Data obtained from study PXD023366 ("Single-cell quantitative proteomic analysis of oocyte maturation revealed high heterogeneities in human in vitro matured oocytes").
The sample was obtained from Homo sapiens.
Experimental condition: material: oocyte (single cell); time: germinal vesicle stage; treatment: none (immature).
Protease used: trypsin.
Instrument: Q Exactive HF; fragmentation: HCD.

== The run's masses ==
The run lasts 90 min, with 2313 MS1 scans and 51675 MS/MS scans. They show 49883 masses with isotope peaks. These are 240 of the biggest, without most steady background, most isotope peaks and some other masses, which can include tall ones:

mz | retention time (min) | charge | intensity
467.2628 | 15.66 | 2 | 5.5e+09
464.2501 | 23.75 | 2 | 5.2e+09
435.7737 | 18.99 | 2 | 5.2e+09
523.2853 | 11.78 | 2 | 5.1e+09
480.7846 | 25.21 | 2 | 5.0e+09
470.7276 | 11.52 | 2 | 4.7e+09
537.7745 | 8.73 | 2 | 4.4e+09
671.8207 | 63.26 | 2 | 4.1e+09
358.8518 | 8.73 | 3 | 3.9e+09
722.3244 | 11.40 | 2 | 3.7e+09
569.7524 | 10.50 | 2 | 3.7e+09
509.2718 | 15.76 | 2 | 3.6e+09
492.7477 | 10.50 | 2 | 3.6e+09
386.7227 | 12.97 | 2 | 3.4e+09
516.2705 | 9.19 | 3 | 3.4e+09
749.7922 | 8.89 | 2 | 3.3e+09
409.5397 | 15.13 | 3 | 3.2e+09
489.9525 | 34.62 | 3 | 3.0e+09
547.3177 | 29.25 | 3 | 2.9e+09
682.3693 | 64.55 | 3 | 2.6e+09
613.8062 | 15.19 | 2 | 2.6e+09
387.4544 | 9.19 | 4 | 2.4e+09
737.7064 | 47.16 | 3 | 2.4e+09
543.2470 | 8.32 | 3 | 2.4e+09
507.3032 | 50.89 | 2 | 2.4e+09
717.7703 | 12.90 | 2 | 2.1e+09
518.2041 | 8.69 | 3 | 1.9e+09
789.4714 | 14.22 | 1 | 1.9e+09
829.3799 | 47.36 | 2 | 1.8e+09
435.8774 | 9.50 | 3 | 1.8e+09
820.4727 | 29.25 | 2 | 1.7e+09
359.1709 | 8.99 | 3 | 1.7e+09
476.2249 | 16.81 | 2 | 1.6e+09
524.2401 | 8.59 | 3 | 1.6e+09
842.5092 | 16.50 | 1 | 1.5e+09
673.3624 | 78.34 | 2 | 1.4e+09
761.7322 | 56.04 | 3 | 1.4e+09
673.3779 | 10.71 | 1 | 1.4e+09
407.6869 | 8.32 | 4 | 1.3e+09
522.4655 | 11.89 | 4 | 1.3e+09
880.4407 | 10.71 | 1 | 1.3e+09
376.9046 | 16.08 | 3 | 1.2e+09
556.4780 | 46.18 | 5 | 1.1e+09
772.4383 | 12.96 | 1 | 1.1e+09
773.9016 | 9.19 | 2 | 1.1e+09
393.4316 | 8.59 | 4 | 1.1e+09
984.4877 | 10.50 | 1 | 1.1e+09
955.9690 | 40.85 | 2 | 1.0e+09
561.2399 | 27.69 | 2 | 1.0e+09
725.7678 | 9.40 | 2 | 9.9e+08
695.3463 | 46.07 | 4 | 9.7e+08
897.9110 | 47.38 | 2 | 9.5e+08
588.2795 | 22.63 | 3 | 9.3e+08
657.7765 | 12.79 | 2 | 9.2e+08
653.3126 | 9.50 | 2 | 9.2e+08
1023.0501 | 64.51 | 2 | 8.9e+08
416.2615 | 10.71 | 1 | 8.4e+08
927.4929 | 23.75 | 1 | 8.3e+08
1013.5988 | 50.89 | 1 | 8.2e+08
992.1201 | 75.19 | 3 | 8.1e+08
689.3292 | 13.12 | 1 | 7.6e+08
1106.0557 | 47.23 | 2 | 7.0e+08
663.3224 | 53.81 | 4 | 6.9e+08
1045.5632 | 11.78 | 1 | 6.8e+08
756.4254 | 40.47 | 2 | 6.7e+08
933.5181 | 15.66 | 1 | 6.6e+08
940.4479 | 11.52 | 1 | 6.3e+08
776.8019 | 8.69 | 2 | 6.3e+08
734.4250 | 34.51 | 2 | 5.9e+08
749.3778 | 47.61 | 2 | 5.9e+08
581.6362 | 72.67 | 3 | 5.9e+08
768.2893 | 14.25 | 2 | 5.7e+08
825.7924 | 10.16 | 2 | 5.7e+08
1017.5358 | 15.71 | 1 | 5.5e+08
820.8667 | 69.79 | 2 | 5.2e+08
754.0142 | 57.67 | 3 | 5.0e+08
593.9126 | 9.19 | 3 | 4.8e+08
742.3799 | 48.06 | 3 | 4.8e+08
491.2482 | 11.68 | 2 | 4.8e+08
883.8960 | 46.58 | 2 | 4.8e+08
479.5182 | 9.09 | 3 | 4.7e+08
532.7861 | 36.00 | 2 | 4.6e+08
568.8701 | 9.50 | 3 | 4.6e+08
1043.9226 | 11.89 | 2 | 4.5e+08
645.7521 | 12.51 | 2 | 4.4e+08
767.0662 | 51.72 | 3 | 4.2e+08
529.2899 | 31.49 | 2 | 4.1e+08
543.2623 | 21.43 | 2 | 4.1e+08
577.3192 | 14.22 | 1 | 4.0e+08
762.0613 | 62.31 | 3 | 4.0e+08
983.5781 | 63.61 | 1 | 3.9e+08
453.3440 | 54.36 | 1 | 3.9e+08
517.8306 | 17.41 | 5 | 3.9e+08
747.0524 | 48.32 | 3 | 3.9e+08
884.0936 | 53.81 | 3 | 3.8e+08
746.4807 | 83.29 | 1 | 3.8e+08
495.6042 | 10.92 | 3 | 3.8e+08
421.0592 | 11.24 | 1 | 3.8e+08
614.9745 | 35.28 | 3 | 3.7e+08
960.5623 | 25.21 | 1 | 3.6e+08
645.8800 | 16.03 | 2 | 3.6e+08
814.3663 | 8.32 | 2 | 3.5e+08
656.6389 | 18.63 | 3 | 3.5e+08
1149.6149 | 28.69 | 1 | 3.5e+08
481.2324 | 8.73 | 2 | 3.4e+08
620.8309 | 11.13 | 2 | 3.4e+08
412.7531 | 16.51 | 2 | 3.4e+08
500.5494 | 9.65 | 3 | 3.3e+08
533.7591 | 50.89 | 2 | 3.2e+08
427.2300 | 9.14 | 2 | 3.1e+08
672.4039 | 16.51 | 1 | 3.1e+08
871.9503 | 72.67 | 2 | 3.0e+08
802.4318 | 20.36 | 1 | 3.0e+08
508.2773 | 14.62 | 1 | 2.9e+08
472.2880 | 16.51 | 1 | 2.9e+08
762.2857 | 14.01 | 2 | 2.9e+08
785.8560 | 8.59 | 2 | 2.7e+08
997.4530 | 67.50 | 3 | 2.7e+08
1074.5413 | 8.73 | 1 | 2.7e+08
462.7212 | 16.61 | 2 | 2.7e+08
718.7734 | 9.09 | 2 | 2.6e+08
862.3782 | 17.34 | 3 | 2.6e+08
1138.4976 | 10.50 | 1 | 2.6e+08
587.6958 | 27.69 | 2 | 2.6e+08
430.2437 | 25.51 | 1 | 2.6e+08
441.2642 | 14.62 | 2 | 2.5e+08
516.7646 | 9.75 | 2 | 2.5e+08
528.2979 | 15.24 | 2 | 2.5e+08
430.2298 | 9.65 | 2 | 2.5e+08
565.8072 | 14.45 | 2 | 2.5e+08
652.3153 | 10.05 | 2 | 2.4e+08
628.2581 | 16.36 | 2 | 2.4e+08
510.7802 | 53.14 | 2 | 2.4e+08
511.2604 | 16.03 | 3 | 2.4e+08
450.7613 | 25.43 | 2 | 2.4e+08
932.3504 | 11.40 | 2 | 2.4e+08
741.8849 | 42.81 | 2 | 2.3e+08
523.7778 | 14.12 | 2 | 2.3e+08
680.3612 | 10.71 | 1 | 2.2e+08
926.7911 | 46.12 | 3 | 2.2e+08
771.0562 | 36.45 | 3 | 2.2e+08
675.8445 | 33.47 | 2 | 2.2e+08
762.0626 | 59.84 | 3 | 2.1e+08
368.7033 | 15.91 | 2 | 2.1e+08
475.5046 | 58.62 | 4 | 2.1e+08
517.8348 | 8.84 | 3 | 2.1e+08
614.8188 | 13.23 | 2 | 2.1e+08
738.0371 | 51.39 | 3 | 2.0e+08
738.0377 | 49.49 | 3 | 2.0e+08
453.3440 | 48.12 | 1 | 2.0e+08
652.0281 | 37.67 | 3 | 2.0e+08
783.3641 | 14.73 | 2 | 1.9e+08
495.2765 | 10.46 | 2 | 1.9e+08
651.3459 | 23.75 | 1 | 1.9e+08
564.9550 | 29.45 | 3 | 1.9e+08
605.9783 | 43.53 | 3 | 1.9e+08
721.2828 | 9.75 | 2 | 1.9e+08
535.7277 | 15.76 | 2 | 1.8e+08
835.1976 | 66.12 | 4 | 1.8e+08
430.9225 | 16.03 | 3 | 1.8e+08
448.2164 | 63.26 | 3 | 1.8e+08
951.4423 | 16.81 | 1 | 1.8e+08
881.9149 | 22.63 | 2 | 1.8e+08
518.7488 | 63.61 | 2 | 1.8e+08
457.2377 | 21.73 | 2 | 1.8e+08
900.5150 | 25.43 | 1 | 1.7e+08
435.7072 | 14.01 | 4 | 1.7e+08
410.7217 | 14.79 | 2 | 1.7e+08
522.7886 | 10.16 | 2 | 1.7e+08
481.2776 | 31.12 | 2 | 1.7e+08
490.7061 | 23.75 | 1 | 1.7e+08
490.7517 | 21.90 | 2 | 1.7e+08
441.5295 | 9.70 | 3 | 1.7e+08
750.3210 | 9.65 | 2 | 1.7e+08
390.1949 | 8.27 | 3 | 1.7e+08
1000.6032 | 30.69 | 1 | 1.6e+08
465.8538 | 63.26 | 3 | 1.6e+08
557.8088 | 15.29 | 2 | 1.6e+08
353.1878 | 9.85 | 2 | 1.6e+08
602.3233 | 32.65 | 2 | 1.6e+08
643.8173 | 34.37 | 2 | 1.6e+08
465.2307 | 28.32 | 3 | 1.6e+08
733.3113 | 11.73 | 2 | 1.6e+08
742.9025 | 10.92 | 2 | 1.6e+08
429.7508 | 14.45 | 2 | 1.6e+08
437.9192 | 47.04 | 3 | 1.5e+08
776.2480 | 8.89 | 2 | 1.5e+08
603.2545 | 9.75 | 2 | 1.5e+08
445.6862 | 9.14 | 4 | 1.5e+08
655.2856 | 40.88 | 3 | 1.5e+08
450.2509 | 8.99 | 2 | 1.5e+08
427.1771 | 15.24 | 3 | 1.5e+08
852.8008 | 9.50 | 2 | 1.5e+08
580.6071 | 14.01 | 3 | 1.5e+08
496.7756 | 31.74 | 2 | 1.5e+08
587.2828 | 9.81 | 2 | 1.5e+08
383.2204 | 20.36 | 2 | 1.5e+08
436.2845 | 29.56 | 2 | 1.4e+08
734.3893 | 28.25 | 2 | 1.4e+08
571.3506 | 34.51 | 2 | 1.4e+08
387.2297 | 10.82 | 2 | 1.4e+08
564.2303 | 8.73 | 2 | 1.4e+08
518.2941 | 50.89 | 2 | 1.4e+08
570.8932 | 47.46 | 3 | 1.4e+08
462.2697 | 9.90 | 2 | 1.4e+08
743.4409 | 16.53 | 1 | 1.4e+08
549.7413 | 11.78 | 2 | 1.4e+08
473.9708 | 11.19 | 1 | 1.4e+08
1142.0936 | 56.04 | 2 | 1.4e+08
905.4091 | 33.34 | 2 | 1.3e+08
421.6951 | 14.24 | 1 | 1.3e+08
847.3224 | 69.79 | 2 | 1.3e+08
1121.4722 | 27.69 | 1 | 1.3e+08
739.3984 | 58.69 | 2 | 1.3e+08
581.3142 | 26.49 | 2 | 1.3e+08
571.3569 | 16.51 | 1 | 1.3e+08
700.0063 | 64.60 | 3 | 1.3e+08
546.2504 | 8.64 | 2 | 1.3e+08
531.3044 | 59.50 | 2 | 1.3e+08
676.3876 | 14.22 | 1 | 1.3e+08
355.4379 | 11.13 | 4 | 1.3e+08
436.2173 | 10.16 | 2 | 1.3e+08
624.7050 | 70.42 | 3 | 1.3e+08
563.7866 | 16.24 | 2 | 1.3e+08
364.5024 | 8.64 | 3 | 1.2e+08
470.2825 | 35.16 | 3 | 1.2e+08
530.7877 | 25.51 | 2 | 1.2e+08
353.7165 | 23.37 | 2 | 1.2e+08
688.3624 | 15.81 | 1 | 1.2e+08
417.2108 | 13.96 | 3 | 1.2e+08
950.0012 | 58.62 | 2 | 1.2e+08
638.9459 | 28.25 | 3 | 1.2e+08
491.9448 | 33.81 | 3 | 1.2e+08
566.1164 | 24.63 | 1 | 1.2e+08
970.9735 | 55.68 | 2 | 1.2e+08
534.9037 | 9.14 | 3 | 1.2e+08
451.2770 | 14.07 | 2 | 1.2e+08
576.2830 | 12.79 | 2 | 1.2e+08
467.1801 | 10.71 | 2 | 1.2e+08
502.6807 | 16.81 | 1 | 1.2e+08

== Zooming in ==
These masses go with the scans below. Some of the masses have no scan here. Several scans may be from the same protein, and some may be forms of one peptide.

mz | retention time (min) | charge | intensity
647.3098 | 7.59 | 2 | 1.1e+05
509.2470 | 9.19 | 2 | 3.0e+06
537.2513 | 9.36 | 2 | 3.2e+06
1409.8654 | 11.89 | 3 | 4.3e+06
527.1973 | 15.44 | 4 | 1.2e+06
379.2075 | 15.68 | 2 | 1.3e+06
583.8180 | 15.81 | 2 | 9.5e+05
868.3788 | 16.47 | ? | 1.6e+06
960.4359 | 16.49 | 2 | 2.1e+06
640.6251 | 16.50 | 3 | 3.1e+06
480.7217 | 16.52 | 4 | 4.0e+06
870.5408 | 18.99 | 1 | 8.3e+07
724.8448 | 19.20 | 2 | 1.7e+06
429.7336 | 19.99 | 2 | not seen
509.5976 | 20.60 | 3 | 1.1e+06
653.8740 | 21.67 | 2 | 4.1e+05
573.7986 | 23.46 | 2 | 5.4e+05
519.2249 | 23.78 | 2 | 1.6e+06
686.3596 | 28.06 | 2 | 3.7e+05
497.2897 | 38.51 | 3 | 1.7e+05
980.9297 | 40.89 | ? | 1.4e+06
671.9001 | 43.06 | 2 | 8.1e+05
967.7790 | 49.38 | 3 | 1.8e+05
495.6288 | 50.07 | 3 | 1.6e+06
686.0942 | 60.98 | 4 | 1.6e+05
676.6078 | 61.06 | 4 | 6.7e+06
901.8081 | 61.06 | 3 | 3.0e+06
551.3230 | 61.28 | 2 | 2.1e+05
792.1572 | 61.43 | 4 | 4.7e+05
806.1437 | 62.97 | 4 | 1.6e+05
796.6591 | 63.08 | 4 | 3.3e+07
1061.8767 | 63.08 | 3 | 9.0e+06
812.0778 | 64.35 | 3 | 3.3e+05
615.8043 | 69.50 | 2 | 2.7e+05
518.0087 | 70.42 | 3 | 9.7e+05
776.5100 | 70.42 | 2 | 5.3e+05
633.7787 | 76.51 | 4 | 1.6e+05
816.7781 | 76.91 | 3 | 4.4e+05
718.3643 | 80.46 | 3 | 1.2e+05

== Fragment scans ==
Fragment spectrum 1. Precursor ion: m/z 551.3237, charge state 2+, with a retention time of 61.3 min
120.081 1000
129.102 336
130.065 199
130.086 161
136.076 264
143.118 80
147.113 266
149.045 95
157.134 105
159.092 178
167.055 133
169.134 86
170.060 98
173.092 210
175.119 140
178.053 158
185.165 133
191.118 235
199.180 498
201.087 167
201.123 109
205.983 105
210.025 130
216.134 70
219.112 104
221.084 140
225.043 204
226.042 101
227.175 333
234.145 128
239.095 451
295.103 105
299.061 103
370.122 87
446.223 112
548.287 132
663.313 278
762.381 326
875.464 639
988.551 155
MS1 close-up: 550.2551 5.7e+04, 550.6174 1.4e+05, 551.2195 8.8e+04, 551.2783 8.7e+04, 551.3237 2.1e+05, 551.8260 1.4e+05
Interpretation: LIIVASQAMR
Confidence: likely
Protein: General transcription factor 3C polypeptide 1 (GTF3C1, Q12789), if the peptide is right
Fragment assignments:
mz,ion
175.12,y_1
199.18,a_2
227.18,b_2
663.31,y_6
762.38,y_7
875.46,y_8
988.55,y_9

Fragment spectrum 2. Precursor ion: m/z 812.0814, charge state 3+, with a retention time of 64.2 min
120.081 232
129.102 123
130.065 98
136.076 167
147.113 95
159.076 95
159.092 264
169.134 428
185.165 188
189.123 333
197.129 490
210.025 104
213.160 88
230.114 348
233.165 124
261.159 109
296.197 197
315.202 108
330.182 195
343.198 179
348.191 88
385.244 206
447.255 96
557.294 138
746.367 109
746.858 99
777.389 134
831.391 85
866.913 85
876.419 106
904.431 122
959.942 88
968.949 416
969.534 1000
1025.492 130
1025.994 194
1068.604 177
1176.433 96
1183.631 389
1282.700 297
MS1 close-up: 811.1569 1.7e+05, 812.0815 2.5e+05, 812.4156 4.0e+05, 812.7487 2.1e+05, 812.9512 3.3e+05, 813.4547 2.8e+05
Interpretation: KTFSHELSDFGLESTAGEIPVVA
Confidence: possible
Protein: Protein disulfide-isomerase A3 (PDIA3, P30101), if the peptide is right
Fragment assignments:
mz,ion
120.08,Imm-F
189.12,y_2
230.11,internal TAG
296.20,internal PVV
385.24,y_4
831.39,b_15-H2O²⁺
866.91,b_16-H2O²⁺
904.43,b_17²⁺
959.94,b_18-H2O²⁺
968.95,b_18²⁺
1025.49,b_19²⁺
1025.99,b_19²⁺ 13C

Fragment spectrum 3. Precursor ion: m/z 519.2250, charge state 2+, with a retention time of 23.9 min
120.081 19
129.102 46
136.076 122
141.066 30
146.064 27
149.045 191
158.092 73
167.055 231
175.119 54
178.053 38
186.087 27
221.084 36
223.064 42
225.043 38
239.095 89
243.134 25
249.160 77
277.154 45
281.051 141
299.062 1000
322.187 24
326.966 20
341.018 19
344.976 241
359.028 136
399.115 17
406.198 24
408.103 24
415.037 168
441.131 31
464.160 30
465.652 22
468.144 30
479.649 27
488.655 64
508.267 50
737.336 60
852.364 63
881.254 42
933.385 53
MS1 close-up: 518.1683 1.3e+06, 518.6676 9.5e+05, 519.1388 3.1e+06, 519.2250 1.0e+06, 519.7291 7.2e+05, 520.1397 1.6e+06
Interpretation: NADNDWFR
Confidence: probable
Protein: Ubiquitin-fold modifier-conjugating enzyme 1 (UFC1, Q9Y3C8)
Fragment assignments:
mz,ion
120.08,Imm-F
158.09,a_2
175.12,y_1
186.09,b_2
322.19,y_2
508.27,y_3
737.34,y_5
852.36,y_6

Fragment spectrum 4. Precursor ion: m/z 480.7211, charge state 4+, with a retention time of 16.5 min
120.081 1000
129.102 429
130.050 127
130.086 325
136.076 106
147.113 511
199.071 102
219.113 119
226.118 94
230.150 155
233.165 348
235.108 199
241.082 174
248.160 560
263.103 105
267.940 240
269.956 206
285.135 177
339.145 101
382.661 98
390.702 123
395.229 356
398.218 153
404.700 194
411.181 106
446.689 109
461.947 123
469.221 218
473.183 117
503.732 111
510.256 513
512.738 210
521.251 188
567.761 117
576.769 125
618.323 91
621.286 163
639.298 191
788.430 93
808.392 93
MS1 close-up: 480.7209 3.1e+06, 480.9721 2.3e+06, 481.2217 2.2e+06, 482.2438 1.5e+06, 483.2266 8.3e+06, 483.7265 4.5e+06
Interpretation: LFHC(cam)LHESQEEDFTK
Confidence: confident
Protein: NACHT, LRR and PYD domains-containing protein 13 (NLRP13, Q86W25)
Fragment assignments:
mz,ion
120.08,Imm-F
129.10,y_1-H2O
130.09,y_1-NH3
147.11,y_1
230.15,y_2-H2O
233.17,a_2
235.11,internal DF-CO
248.16,y_2
263.10,internal DF
285.14,internal FH
395.23,y_3
398.22,b_3
404.70,b_6²⁺
411.18,internal HC(cam)L
469.22,b_7²⁺
503.73,b_8-H2O²⁺
510.26,y_4
512.74,b_8²⁺
567.76,b_9-H2O²⁺
576.77,b_9²⁺
621.29,y_5-H2O
639.30,y_5
808.39,b_6

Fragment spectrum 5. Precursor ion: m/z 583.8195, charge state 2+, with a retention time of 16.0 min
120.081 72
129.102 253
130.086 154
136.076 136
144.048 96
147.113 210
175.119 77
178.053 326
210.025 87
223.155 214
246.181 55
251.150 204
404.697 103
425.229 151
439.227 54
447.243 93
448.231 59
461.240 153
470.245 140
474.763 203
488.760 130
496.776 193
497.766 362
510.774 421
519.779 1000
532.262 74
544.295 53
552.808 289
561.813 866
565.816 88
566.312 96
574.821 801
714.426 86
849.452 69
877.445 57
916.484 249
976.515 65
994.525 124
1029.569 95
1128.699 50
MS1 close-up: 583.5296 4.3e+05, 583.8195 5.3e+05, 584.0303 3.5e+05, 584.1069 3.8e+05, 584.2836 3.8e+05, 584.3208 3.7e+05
Interpretation: HLSDALLQNR
Confidence: probable
Protein: NACHT, LRR and PYD domains-containing protein 13 (NLRP13, Q86W25)
Fragment assignments:
mz,ion
175.12,y_1
223.16,a_2
251.15,b_2
714.43,y_6
916.48,y_8
1029.57,y_9

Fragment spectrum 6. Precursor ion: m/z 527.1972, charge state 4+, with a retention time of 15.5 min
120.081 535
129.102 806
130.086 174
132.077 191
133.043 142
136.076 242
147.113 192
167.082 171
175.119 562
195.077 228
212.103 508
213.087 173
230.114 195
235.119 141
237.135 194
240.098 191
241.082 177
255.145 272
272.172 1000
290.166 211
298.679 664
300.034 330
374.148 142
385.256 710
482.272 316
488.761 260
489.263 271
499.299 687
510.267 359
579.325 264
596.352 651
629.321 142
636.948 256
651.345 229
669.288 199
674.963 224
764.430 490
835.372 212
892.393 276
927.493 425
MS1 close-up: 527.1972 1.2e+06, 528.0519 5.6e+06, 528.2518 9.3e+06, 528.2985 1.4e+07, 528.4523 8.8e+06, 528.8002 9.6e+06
Interpretation: unknown

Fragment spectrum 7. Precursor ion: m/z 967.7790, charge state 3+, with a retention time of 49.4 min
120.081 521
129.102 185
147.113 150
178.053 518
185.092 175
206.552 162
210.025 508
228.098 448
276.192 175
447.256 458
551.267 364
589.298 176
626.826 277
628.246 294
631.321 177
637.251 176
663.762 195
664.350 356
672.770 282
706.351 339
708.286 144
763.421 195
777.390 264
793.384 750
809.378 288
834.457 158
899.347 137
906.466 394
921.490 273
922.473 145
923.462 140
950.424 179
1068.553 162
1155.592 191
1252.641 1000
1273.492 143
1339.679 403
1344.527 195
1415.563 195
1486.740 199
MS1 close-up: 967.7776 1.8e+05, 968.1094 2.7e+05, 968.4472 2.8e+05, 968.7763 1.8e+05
Interpretation: N(deam)GSETHTGNTGSEAAFSPSFSAVISTSEK
Confidence: possible
Lower-ranked matches: NGSETHTGN(deam)TGSEAAFSPSFSAVISTSEK, unlikely
These differ only in where the modification sits.
Protein: Inositol polyphosphate 1-phosphatase (INPP1, P49441), if the peptide is right
Fragment assignments under the best match:
mz,ion
120.08,Imm-F
129.10,y_1-H2O
147.11,y_1
185.09,internal SP
551.27,y_5
589.30,internal PSFSAV
626.83,y_12²⁺
628.25,b_13-H2O²⁺
637.25,b_13²⁺
663.76,b_14-H2O²⁺
664.35,y_6
672.77,b_14²⁺
708.29,b_15²⁺
763.42,y_7
834.46,y_8
899.35,b_9
921.49,y_9
1068.55,y_10
1155.59,y_11
1252.64,y_12
1273.49,b_13
1339.68,y_13
1344.53,b_14
1415.56,b_15
1486.74,y_14

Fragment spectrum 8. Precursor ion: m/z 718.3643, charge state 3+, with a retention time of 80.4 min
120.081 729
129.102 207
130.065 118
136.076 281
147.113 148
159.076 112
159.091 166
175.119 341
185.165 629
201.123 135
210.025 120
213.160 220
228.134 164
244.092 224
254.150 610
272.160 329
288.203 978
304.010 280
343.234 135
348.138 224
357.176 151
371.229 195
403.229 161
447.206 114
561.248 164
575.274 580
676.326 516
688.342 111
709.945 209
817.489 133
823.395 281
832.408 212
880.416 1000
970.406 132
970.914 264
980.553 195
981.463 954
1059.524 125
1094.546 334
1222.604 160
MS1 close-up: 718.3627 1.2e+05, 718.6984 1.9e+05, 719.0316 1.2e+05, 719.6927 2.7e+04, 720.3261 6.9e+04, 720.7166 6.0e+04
Interpretation: ASLVNPCFVQITGFTGDDLR
Confidence: confident
Protein: NACHT, LRR and PYD domains-containing protein 13 (NLRP13, Q86W25)
Fragment assignments:
mz,ion
120.08,Imm-F
159.08,b_2
175.12,y_1
185.17,internal LV-CO
201.12,internal SL
213.16,internal LV
228.13,internal VQ
254.15,b_3-H2O
272.16,b_3
288.20,y_2
343.23,a_4
348.14,internal PCF
371.23,b_4
403.23,y_3
447.21,internal PCFV
575.27,y_5
676.33,y_6
823.40,y_7
832.41,b_8
880.42,y_8
981.46,y_9
1059.52,b_10
1094.55,y_10
1222.60,y_11

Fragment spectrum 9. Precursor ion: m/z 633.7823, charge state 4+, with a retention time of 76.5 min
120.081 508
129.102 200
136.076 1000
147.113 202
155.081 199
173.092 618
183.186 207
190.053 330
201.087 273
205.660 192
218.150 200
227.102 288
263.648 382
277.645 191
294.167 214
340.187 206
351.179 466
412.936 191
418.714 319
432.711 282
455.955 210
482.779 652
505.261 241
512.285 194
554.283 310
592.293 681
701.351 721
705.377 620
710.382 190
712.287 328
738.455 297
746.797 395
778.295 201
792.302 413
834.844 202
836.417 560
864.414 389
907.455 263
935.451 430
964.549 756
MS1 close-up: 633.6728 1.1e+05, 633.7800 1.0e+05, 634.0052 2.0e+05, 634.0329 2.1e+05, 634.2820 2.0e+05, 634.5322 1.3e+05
Interpretation: AEGSDVANAVLDGADC(cam)IMLSGETAK + a potassium ion in place of a proton (+37.956 Da) (site open)
Confidence: possible
Protein: Pyruvate kinase PKM (PKM, P14618), if the peptide is right
Fragment assignments:
mz,ion
129.10,y_1-H2O
147.11,y_1
173.09,a_2
201.09,b_2
218.15,y_2
418.71,y_8²⁺
505.26,y_5
592.29,y_6
705.38,y_7
836.42,y_8

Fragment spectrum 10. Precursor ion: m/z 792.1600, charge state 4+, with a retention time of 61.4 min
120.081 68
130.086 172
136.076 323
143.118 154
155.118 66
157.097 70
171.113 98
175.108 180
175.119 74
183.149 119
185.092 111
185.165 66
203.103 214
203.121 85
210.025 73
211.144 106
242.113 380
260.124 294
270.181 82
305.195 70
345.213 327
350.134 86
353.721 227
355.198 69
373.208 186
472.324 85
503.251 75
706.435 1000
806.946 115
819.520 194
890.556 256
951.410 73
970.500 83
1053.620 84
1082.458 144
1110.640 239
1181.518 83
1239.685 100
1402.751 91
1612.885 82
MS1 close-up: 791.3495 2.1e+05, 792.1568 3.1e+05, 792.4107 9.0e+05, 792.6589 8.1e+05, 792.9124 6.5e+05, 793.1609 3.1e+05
Interpretation: TTGIVMDSGDGVT(-h2o)HTVPIYEGYALPHAILR
Confidence: unlikely
Lower-ranked matches: TTGIVMDSGDGVTHT(-h2o)VPIYEGYALPHAILR, unlikely; TTGIVMD(-h2o)SGDGVTHTVPIYEGYALPHAILR, unlikely; TTGIVMDSGD(-h2o)GVTHTVPIYEGYALPHAILR, unlikely
These differ only in where the modification sits.
Protein: Actin, cytoplasmic 2 (ACTG1, P63261) (or a close relative), if the peptide is right
Fragment assignments under the best match:
mz,ion
136.08,Imm-Y
143.12,internal GI-CO
157.10,internal GV
171.11,internal GI
175.11,a_2
175.12,y_1
183.15,internal PI-CO
185.09,b_2-H2O
203.10,b_2
211.14,internal PI
242.11,b_3-H2O
260.12,b_3
270.18,internal GIV
305.20,y_5²⁺
345.21,a_4
350.13,internal YEG
353.72,y_6²⁺
355.20,b_4-H2O
373.21,b_4
472.32,y_4
503.25,internal PIYE
706.44,y_6
806.95,y_14²⁺
819.52,y_7
890.56,y_8
1053.62,y_9
1110.64,y_10
1239.69,y_11
1402.75,y_12
1612.89,y_14

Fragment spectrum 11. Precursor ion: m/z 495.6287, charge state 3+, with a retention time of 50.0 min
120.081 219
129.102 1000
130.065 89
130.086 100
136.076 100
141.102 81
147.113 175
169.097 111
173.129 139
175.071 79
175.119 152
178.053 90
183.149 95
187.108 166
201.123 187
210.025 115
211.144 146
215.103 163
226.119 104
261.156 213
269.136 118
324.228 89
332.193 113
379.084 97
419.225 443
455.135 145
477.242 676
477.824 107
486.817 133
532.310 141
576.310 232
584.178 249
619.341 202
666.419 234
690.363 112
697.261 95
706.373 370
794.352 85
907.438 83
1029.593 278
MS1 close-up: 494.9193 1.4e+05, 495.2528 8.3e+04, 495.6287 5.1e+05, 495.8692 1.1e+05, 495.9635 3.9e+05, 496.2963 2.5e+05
Interpretation: VDLKPLLSSLSANK
Confidence: confident
Protein: Eukaryotic translation initiation factor 4E transporter (EIF4ENIF1, Q9NRA8)
Fragment assignments:
mz,ion
129.10,y_1-H2O
130.09,y_1-NH3
147.11,y_1
187.11,a_2
215.10,b_2
261.16,y_2
324.23,internal PLL
332.19,y_3
419.23,y_4
532.31,y_5
619.34,y_6
666.42,b_6
706.37,y_7
1029.59,y_10

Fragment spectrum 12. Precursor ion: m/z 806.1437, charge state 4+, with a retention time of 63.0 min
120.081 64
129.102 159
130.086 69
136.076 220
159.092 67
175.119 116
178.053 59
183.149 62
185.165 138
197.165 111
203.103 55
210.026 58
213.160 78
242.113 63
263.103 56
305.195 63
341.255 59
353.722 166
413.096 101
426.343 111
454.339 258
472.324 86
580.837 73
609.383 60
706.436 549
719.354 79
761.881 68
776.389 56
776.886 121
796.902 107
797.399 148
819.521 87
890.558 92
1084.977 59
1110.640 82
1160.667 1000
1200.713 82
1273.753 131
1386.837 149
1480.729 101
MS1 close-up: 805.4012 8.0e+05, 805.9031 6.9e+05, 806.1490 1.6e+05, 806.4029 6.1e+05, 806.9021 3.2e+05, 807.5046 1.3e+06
Interpretation: TTGIVMDSGDGVTHTVPIYEGYALPHAILR and a calcium ion in place of two protons (+37.947 Da), position not fixed by the fragments
Confidence: possible
Protein: Actin, cytoplasmic 2 (ACTG1, P63261) (or a close relative), if the peptide is right
Fragment assignments:
mz,ion
136.08,Imm-Y
175.12,y_1
203.10,b_2
242.11,b_3-H2O
305.20,y_5²⁺
353.72,y_6²⁺
472.32,y_4
609.38,y_5
706.44,y_6
819.52,y_7
890.56,y_8
1084.98,b_21²⁺
1110.64,y_10

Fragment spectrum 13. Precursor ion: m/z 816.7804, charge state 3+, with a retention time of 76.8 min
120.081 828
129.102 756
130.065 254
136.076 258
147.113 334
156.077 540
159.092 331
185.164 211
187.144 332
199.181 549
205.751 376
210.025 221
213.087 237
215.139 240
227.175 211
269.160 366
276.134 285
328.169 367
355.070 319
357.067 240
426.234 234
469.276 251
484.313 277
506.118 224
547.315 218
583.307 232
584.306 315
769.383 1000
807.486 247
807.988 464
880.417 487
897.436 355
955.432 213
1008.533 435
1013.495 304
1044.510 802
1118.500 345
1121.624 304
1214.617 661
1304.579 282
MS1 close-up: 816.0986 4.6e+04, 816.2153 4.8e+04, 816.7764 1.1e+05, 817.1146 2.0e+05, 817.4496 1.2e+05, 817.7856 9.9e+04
Interpretation: LIKEPAPDSGLLGLFQGQN(deam)SLLH
Confidence: confident
Protein: Isochorismatase domain-containing protein 2 (ISOC2, Q96AB3)
Fragment assignments:
mz,ion
120.08,Imm-F
156.08,y_1
199.18,a_2
213.09,internal PD
227.18,b_2
269.16,y_2
276.13,internal FQ
426.23,internal KEPA
469.28,y_4
484.31,b_4
583.31,internal PDSGLL
584.31,y_5
769.38,y_7
880.42,y_8-NH3
897.44,y_8
1008.53,b_10
1044.51,y_9
1121.62,b_11
1214.62,y_11

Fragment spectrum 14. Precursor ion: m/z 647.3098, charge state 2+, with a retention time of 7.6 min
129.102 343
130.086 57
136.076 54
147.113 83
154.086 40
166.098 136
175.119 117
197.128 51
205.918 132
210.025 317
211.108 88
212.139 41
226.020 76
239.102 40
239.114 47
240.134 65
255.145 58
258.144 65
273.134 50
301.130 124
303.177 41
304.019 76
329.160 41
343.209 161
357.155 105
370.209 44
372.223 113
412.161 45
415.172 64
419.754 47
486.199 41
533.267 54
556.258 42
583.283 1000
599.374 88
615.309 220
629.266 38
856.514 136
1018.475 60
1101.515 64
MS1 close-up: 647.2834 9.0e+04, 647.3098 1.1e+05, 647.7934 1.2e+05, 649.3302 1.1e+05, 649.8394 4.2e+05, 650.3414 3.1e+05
Interpretation: KM(ox)NELETEQR
Confidence: probable
Protein: Protein Hook homolog 1 (HOOK1, Q9UJC3)
Fragment assignments:
mz,ion
175.12,y_1
212.14,b_2-CH4SO
303.18,y_2
533.27,y_4
615.31,parent-CH4SO²⁺
1018.48,y_8
1101.52,y_9-CH4SO

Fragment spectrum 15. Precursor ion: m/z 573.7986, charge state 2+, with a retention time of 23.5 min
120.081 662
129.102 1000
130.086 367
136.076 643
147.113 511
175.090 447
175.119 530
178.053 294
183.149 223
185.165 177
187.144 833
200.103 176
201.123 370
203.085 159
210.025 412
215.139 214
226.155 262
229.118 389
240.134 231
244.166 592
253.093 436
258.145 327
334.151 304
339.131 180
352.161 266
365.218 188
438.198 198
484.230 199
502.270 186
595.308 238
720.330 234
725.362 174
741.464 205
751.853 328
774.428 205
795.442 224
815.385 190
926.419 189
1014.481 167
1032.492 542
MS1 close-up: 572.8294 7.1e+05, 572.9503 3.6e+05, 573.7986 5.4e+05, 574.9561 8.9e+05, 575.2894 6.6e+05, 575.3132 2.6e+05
Interpretation: HDVPYLFQK
Confidence: probable
Protein: N-acetylaspartylglutamate synthase A (RIMKLA, Q8IXN7)
Fragment assignments:
mz,ion
120.08,Imm-F
129.10,y_1-H2O
130.09,y_1-NH3
136.08,Imm-Y
147.11,y_1
253.09,b_2
258.15,y_2-NH3
334.15,b_3-H2O
352.16,b_3
725.36,b_6
795.44,y_6

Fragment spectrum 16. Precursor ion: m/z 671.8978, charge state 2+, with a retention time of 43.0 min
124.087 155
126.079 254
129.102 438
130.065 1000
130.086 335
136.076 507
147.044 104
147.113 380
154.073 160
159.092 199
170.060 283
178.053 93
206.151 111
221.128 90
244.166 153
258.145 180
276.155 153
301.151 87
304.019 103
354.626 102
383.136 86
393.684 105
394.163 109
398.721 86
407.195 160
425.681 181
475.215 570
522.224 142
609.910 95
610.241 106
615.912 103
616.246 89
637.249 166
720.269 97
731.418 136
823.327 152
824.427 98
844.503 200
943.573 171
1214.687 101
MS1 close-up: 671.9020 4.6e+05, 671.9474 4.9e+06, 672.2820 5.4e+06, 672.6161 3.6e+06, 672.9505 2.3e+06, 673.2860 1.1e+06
Interpretation: KGDVVIVLTGWR
Confidence: probable
Protein: Pyruvate kinase PKM (PKM, P14618)
Fragment assignments:
mz,ion
159.09,Imm-W
301.15,b_3
731.42,y_6
844.50,y_7
943.57,y_8
1214.69,y_11

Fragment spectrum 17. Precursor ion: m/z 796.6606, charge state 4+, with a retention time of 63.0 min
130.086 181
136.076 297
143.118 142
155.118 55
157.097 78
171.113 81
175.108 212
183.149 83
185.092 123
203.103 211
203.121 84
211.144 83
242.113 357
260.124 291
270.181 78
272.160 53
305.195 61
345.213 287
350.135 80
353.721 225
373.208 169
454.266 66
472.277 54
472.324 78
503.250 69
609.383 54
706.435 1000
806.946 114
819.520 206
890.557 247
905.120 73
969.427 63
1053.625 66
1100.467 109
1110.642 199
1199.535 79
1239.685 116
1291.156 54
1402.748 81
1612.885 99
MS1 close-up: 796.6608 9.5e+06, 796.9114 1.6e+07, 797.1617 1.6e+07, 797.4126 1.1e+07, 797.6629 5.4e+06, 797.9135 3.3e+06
Interpretation: TTGIVMDSGDGVTHTVPIYEGYALPHAILR
Confidence: confident
Protein: Actin, cytoplasmic 2 (ACTG1, P63261) (or a close relative)
Fragment assignments:
mz,ion
136.08,Imm-Y
143.12,internal GI-CO
157.10,internal GV
171.11,internal GI
175.11,a_2
183.15,internal PI-CO
185.09,b_2-H2O
203.10,b_2
211.14,internal PI
242.11,b_3-H2O
260.12,b_3
270.18,internal GIV
272.16,internal TGI
305.20,y_5²⁺
345.21,a_4
350.14,internal YEG
353.72,y_6²⁺
373.21,b_4
454.27,b_5-H2O
472.28,b_5
472.32,y_4
503.25,internal PIYE
609.38,y_5
706.44,y_6
806.95,y_14²⁺
819.52,y_7
890.56,y_8
1053.63,y_9
1110.64,y_10
1239.69,y_11
1291.16,y_24²⁺
1402.75,y_12
1612.89,y_14

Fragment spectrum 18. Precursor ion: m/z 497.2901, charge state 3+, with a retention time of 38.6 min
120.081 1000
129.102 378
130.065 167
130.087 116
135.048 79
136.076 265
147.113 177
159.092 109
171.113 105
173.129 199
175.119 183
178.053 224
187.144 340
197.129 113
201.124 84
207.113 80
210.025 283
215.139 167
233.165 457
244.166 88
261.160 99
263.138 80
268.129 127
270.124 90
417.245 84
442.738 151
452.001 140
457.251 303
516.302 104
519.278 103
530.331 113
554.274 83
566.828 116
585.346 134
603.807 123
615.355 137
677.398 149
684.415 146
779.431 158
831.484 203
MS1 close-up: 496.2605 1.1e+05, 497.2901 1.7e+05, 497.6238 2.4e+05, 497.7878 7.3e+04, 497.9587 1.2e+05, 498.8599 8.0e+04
Interpretation: FIPTSIFVKPQGR
Confidence: confident
Protein: Trafficking protein particle complex subunit 11 (TRAPPC11, Q7Z392)
Fragment assignments:
mz,ion
120.08,Imm-F
175.12,y_1
233.17,a_2
261.16,b_2
457.25,y_4
516.30,y_9²⁺
566.83,y_10²⁺
585.35,y_5
615.36,y_11²⁺
684.42,y_6
831.48,y_7

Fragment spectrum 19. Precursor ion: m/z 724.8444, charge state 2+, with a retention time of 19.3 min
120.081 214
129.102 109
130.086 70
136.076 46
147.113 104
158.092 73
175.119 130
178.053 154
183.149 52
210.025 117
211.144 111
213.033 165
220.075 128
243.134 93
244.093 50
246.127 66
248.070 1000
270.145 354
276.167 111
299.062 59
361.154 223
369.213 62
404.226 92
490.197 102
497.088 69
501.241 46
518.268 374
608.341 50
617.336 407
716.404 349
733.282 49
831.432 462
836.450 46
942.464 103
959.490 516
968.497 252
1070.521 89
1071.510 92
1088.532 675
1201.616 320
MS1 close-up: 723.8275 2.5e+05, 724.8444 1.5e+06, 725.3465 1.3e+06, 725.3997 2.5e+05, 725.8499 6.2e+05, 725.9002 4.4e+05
Interpretation: SC(cam)IEQDVVNQTR
Confidence: confident
Protein: Gametocyte-specific factor 1 (GTSF1, Q8WW33)
Fragment assignments:
mz,ion
158.09,y_1-NH3
175.12,y_1
220.08,a_2
243.13,internal IE
244.09,internal QD
248.07,b_2
276.17,y_2
361.15,b_3
404.23,y_3
490.20,b_4
501.24,y_4-NH3
518.27,y_4
617.34,y_5
716.40,y_6
733.28,b_6
831.43,y_7
942.46,y_8-NH3
959.49,y_8
1070.52,y_9-H2O
1071.51,y_9-NH3
1088.53,y_9
1201.62,y_10

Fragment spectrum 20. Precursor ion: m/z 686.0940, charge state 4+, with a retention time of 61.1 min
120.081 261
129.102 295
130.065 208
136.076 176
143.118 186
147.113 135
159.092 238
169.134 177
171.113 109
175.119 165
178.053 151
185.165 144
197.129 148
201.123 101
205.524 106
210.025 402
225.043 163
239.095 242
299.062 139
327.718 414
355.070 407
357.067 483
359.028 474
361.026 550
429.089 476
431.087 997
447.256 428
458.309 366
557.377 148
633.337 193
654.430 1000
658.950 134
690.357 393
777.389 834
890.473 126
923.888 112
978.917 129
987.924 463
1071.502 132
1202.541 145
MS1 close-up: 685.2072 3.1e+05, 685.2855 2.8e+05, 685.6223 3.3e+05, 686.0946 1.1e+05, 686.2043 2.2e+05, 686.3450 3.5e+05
Interpretation: KTFSHELSDFGLESTAGEIPVVAIR with a calcium ion in place of two protons (+37.947 Da); the site is not settled
Confidence: possible
Protein: Protein disulfide-isomerase A3 (PDIA3, P30101), if the peptide is right
Fragment assignments:
mz,ion
120.08,Imm-F
175.12,y_1
327.72,y_6²⁺
458.31,y_4
557.38,y_5
654.43,y_6
658.95,b_18³⁺
978.92,b_18-H2O²⁺
987.92,b_18²⁺

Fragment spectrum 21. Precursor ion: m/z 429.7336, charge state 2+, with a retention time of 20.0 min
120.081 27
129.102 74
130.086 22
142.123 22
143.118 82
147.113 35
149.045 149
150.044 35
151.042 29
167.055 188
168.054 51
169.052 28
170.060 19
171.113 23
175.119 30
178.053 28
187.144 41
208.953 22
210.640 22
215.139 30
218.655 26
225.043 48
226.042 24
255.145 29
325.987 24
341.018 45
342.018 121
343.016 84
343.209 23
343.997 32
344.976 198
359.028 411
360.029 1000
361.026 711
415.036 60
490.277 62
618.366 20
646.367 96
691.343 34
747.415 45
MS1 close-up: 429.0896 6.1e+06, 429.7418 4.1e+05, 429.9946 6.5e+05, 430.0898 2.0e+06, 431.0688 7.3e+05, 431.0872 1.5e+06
Interpretation: (pyro)-QTDGILTK
Confidence: probable
Protein: Phosphatidylinositol-3,5-bisphosphate 3-phosphatase MTMR6 (MTMR6, Q9Y217)
Fragment assignments:
mz,ion
129.10,y_1-H2O
130.09,y_1-NH3
147.11,y_1
646.37,y_6
747.42,y_7

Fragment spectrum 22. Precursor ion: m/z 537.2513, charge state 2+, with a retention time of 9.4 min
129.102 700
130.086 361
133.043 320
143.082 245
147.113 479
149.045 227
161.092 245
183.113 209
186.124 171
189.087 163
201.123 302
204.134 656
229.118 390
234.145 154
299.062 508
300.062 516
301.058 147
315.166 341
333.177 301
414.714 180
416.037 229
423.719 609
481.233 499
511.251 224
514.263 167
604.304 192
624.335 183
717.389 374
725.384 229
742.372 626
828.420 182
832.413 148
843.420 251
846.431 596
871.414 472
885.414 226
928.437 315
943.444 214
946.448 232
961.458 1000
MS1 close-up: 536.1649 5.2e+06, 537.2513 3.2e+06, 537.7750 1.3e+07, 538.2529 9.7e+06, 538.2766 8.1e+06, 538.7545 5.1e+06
Interpretation: STC(cam)TINYSK
Confidence: confident
Protein: Alpha-aminoadipic semialdehyde dehydrogenase (ALDH7A1, P49419)
Fragment assignments:
mz,ion
129.10,y_1-H2O
130.09,y_1-NH3
133.04,Imm-C(cam)
147.11,y_1
161.09,a_2
189.09,b_2
234.15,y_2
511.25,y_4
624.34,y_5
725.38,y_6
885.41,y_7

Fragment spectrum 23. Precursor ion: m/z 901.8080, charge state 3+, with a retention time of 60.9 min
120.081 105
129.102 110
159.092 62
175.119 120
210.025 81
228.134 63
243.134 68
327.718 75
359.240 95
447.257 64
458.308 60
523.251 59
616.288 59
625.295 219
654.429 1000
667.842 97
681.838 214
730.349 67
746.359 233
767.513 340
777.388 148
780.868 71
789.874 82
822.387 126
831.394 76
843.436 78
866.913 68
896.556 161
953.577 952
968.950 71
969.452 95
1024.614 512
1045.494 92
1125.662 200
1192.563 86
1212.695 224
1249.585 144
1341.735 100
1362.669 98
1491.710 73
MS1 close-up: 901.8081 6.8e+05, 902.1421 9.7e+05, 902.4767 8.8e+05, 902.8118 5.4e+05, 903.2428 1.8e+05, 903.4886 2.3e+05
Interpretation: KTFSHELSDFGLESTAGEIPVVAIR
Confidence: confident
Protein: Protein disulfide-isomerase A3 (PDIA3, P30101)
Fragment assignments:
mz,ion
120.08,Imm-F
175.12,y_1
243.13,internal EL
327.72,y_6²⁺
359.24,y_3
458.31,y_4
523.25,b_9²⁺
616.29,b_11-H2O²⁺
625.30,b_11²⁺
654.43,y_6
681.84,b_12²⁺
730.35,b_6
746.36,b_13²⁺
767.51,y_7
780.87,b_14-H2O²⁺
789.87,b_14²⁺
831.39,b_15-H2O²⁺
843.44,b_7
866.91,b_16-H2O²⁺
896.56,y_8
953.58,y_9
968.95,b_18²⁺
969.45,b_18²⁺ 13C
1024.61,y_10
1045.49,b_9
1125.66,y_11
1192.56,b_10
1212.70,y_12
1249.59,b_11
1341.74,y_13
1362.67,b_12
1491.71,b_13

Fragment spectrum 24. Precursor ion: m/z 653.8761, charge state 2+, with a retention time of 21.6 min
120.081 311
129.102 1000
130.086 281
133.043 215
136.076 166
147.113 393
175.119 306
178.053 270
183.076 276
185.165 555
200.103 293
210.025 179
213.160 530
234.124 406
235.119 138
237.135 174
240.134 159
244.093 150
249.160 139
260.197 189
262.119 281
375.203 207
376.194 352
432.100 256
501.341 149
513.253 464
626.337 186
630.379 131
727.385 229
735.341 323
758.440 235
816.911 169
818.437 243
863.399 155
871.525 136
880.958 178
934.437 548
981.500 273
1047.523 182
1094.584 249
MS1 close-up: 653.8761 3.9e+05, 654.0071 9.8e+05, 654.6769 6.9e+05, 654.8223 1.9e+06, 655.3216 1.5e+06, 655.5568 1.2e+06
Interpretation: IVIYVQQTTNK
Confidence: probable
Protein: Rab GTPase-activating protein 1 (RABGAP1, Q9Y3P9)
Fragment assignments:
mz,ion
129.10,y_1-H2O
130.09,y_1-NH3
136.08,Imm-Y
147.11,y_1
185.17,a_2
213.16,b_2
818.44,y_7
981.50,y_8
1094.58,y_9
Probable second peptide in the scan: NFIAQGPYENR (2+), giving y_1 175.12, b_2 262.12, b_3 375.20, y_6 735.34, y_7 863.40, y_8 934.44, y_9 1047.52

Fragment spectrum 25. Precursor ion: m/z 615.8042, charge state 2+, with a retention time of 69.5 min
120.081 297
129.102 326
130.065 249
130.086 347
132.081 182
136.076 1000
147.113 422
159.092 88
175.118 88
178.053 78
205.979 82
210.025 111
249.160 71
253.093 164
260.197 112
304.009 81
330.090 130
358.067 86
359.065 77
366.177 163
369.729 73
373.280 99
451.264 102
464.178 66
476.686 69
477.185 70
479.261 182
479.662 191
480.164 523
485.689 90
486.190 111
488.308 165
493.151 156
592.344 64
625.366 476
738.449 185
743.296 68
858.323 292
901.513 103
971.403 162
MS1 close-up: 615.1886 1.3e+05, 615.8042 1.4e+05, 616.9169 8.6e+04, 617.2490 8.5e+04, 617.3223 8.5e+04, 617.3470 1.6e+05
Interpretation: C(pyrocam)WYIHDLLK
Confidence: likely
Protein: Ubiquitin-fold modifier-conjugating enzyme 1 (UFC1, Q9Y3C8), if the peptide is right
Fragment assignments:
mz,ion
129.10,y_1-H2O
130.09,y_1-NH3
136.08,Imm-Y
147.11,y_1
159.09,Imm-W
253.09,internal HD
260.20,y_2
330.09,b_2
366.18,internal IHD
369.73,y_6²⁺
373.28,y_3
451.26,y_7²⁺
479.26,internal IHDL
488.31,y_4
493.15,b_3
625.37,y_5
738.45,y_6
743.30,b_5
858.32,b_6
901.51,y_7
971.40,b_7

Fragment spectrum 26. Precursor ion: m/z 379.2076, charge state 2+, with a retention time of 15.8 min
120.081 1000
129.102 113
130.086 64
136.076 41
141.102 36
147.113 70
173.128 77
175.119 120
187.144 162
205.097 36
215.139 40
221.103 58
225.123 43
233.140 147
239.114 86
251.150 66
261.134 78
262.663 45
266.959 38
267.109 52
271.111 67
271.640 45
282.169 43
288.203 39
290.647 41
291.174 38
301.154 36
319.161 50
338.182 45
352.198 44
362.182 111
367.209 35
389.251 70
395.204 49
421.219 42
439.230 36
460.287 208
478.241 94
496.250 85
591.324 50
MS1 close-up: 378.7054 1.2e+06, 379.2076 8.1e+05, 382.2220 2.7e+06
Interpretation: no peptide assigned

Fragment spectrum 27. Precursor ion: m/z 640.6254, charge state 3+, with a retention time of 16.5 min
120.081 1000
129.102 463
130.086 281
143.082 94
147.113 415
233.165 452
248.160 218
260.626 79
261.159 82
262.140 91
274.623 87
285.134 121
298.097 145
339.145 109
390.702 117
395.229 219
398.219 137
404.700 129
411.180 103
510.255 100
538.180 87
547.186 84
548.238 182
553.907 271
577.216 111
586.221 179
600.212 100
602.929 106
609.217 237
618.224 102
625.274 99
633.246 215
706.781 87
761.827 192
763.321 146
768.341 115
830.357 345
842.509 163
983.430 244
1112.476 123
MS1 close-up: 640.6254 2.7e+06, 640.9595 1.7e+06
The same neutral mass as scan 4, at another charge and at about the same time. Recurring here: that scan's b_3, b_6²⁺, y_1, y_2, y_3 and y_4.
Interpretation: LFHC(cam)LHESQEEDFTK
Confidence: confident
Protein: NACHT, LRR and PYD domains-containing protein 13 (NLRP13, Q86W25)
Fragment assignments:
mz,ion
120.08,Imm-F
129.10,y_1-H2O
130.09,y_1-NH3
147.11,y_1
233.17,a_2
248.16,y_2
261.16,b_2
285.13,internal FH
298.10,internal HC(cam)
395.23,y_3
398.22,b_3
404.70,b_6²⁺
411.18,internal HC(cam)L
510.26,y_4
548.24,internal HC(cam)LH
553.91,y_13³⁺
602.93,y_14³⁺
625.27,y_10²⁺
761.83,y_12²⁺
763.32,b_12²⁺
768.34,y_6
830.36,y_13²⁺
983.43,y_8
1112.48,y_9

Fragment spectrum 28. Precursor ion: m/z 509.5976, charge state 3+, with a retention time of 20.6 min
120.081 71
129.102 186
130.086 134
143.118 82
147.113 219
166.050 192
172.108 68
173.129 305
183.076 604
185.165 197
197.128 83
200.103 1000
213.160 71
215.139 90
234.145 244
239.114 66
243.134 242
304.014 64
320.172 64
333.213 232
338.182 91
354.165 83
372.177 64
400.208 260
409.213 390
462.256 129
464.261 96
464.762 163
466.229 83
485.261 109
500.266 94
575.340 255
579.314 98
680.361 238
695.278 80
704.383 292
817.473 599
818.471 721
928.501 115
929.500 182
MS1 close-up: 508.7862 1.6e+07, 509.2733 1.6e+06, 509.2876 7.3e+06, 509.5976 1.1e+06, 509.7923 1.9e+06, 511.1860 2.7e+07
Interpretation: GLQVHVVVDAC(cam)SSR
Confidence: possible
Protein: Isochorismatase domain-containing protein 2 (ISOC2, Q96AB3), if the peptide is right
Fragment assignments:
mz,ion
143.12,a_2
695.28,y_6
Probable second peptide in the scan: SLHTLFGDK (2+), giving y_1 147.11, b_3 338.18, y_4 466.23, y_5 579.31, y_6 680.36

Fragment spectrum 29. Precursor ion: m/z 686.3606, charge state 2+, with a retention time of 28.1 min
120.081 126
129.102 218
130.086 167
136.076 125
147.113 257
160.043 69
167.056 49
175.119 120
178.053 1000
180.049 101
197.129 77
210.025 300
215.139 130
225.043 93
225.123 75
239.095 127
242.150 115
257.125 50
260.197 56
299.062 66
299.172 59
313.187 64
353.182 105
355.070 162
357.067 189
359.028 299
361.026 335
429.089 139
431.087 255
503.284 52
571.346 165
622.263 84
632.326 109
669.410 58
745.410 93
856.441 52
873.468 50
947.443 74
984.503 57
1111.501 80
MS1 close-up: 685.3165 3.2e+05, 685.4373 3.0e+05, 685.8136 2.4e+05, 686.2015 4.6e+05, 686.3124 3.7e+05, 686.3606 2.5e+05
Interpretation: ELQQQIEDLQK
Confidence: confident
Protein: Protein Hook homolog 1 (HOOK1, Q9UJC3)
Fragment assignments:
mz,ion
129.10,y_1-H2O
130.09,y_1-NH3
147.11,y_1
215.14,a_2
225.12,b_2-H2O
353.18,b_3-H2O
503.28,y_4
632.33,y_5
745.41,y_6
856.44,y_7-NH3
873.47,y_7
984.50,y_8-NH3

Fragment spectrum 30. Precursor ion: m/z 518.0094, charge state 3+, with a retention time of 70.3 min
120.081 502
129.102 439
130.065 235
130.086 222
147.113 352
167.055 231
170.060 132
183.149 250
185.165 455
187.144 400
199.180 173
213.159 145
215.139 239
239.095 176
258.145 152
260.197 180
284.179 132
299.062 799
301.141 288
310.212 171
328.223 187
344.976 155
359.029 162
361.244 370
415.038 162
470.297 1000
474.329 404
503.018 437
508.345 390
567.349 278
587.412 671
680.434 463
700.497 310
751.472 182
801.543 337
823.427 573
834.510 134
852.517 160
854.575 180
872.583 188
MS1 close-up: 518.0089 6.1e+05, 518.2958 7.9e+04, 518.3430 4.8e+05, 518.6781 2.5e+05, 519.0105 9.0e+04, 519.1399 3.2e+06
Interpretation: KELVPLATLLITIK
Confidence: confident
Protein: NACHT, LRR and PYD domains-containing protein 13 (NLRP13, Q86W25)
Fragment assignments:
mz,ion
129.10,y_1-H2O
130.09,y_1-NH3
147.11,y_1
185.17,internal LV-CO
187.14,internal TL-CO
213.16,internal LV
215.14,internal TL
258.15,b_2
260.20,y_2
284.18,b_5²⁺
310.21,internal LVP
328.22,internal TLL
361.24,y_3
470.30,b_4
474.33,y_4
567.35,b_5
587.41,y_5
680.43,b_6
700.50,y_6
751.47,b_7
801.54,y_7
834.51,b_8-H2O
852.52,b_8
854.58,y_8-H2O
872.58,y_8

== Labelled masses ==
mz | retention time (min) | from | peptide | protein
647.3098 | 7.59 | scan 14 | KM(ox)NELETEQR | HOOK1
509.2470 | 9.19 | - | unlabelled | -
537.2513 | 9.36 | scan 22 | STC(cam)TINYSK | ALDH7A1
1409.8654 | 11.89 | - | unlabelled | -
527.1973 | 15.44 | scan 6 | unlabelled | -
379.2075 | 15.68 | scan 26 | unlabelled | -
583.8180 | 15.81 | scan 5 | HLSDALLQNR | NLRP13
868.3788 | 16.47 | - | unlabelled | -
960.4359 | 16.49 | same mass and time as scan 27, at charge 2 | LFHC(cam)LHESQEEDFTK | NLRP13
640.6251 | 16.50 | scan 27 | LFHC(cam)LHESQEEDFTK | NLRP13
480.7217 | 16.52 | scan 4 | LFHC(cam)LHESQEEDFTK | NLRP13
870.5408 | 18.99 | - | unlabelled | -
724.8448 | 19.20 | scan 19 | SC(cam)IEQDVVNQTR | GTSF1
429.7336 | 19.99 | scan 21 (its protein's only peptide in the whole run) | (pyro)-QTDGILTK | MTMR6 (rests on one peptide)
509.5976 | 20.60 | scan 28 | GLQVHVVVDAC(cam)SSR (uncertain) | ISOC2, if the peptide is right
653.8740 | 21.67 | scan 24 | IVIYVQQTTNK | RABGAP1
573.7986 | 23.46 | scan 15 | HDVPYLFQK | RIMKLA
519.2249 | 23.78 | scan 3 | NADNDWFR | UFC1
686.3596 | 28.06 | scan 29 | ELQQQIEDLQK | HOOK1
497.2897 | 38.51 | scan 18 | FIPTSIFVKPQGR | TRAPPC11
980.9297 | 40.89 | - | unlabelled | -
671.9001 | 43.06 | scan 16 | KGDVVIVLTGWR | PKM
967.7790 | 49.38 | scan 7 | N(deam)GSETHTGNTGSEAAFSPSFSAVISTSEK (only a guess) | INPP1, if the peptide is right
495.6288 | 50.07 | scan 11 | VDLKPLLSSLSANK | EIF4ENIF1
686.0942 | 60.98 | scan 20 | KTFSHELSDFGLESTAGEIPVVAIR and a calcium ion in place of two protons (+37.947 Da), position not fixed by the fragments (only a guess) | PDIA3, if the peptide is right
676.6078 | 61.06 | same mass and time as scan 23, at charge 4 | KTFSHELSDFGLESTAGEIPVVAIR | PDIA3
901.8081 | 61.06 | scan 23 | KTFSHELSDFGLESTAGEIPVVAIR | PDIA3
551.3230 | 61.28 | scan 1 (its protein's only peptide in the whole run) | LIIVASQAMR (uncertain) | GTF3C1, if the peptide is right (rests on one peptide)
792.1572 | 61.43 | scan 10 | TTGIVMDSGDGVT(-h2o)HTVPIYEGYALPHAILR (only a guess) | ACTG1 (or a close relative), if the peptide is right
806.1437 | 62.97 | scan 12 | TTGIVMDSGDGVTHTVPIYEGYALPHAILR plus a calcium ion in place of two protons (+37.947 Da), site not determined (only a guess) | ACTG1 (or a close relative), if the peptide is right
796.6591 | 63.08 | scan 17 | TTGIVMDSGDGVTHTVPIYEGYALPHAILR | ACTG1 (or a close relative)
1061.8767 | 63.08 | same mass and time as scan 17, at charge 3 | TTGIVMDSGDGVTHTVPIYEGYALPHAILR | ACTG1 (or a close relative)
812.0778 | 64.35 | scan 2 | KTFSHELSDFGLESTAGEIPVVA (uncertain) | PDIA3, if the peptide is right
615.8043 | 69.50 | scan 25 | C(pyrocam)WYIHDLLK (uncertain) | UFC1, if the peptide is right
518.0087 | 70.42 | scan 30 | KELVPLATLLITIK | NLRP13
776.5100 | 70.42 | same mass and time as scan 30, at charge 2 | KELVPLATLLITIK | NLRP13
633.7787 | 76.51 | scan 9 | AEGSDVANAVLDGADC(cam)IMLSGETAK plus a potassium ion in place of a proton (+37.956 Da), site not determined (only a guess) | PKM, if the peptide is right
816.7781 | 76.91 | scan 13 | LIKEPAPDSGLLGLFQGQN(deam)SLLH | ISOC2
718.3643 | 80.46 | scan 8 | ASLVNPCFVQITGFTGDDLR | NLRP13

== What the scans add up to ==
- Scans 4, 5, 8, 27 and 30: 4 peptides of NACHT, LRR and PYD domains-containing protein 13 (NLRP13, Q86W25). These scans cover residues 351-364, 373-392, 638-652 and 886-895 of its 1043 residues.
- Scans 14 and 29: 2 peptides of Protein Hook homolog 1 (HOOK1, Q9UJC3). These scans cover residues 502-511 and 519-529 of its 728 residues.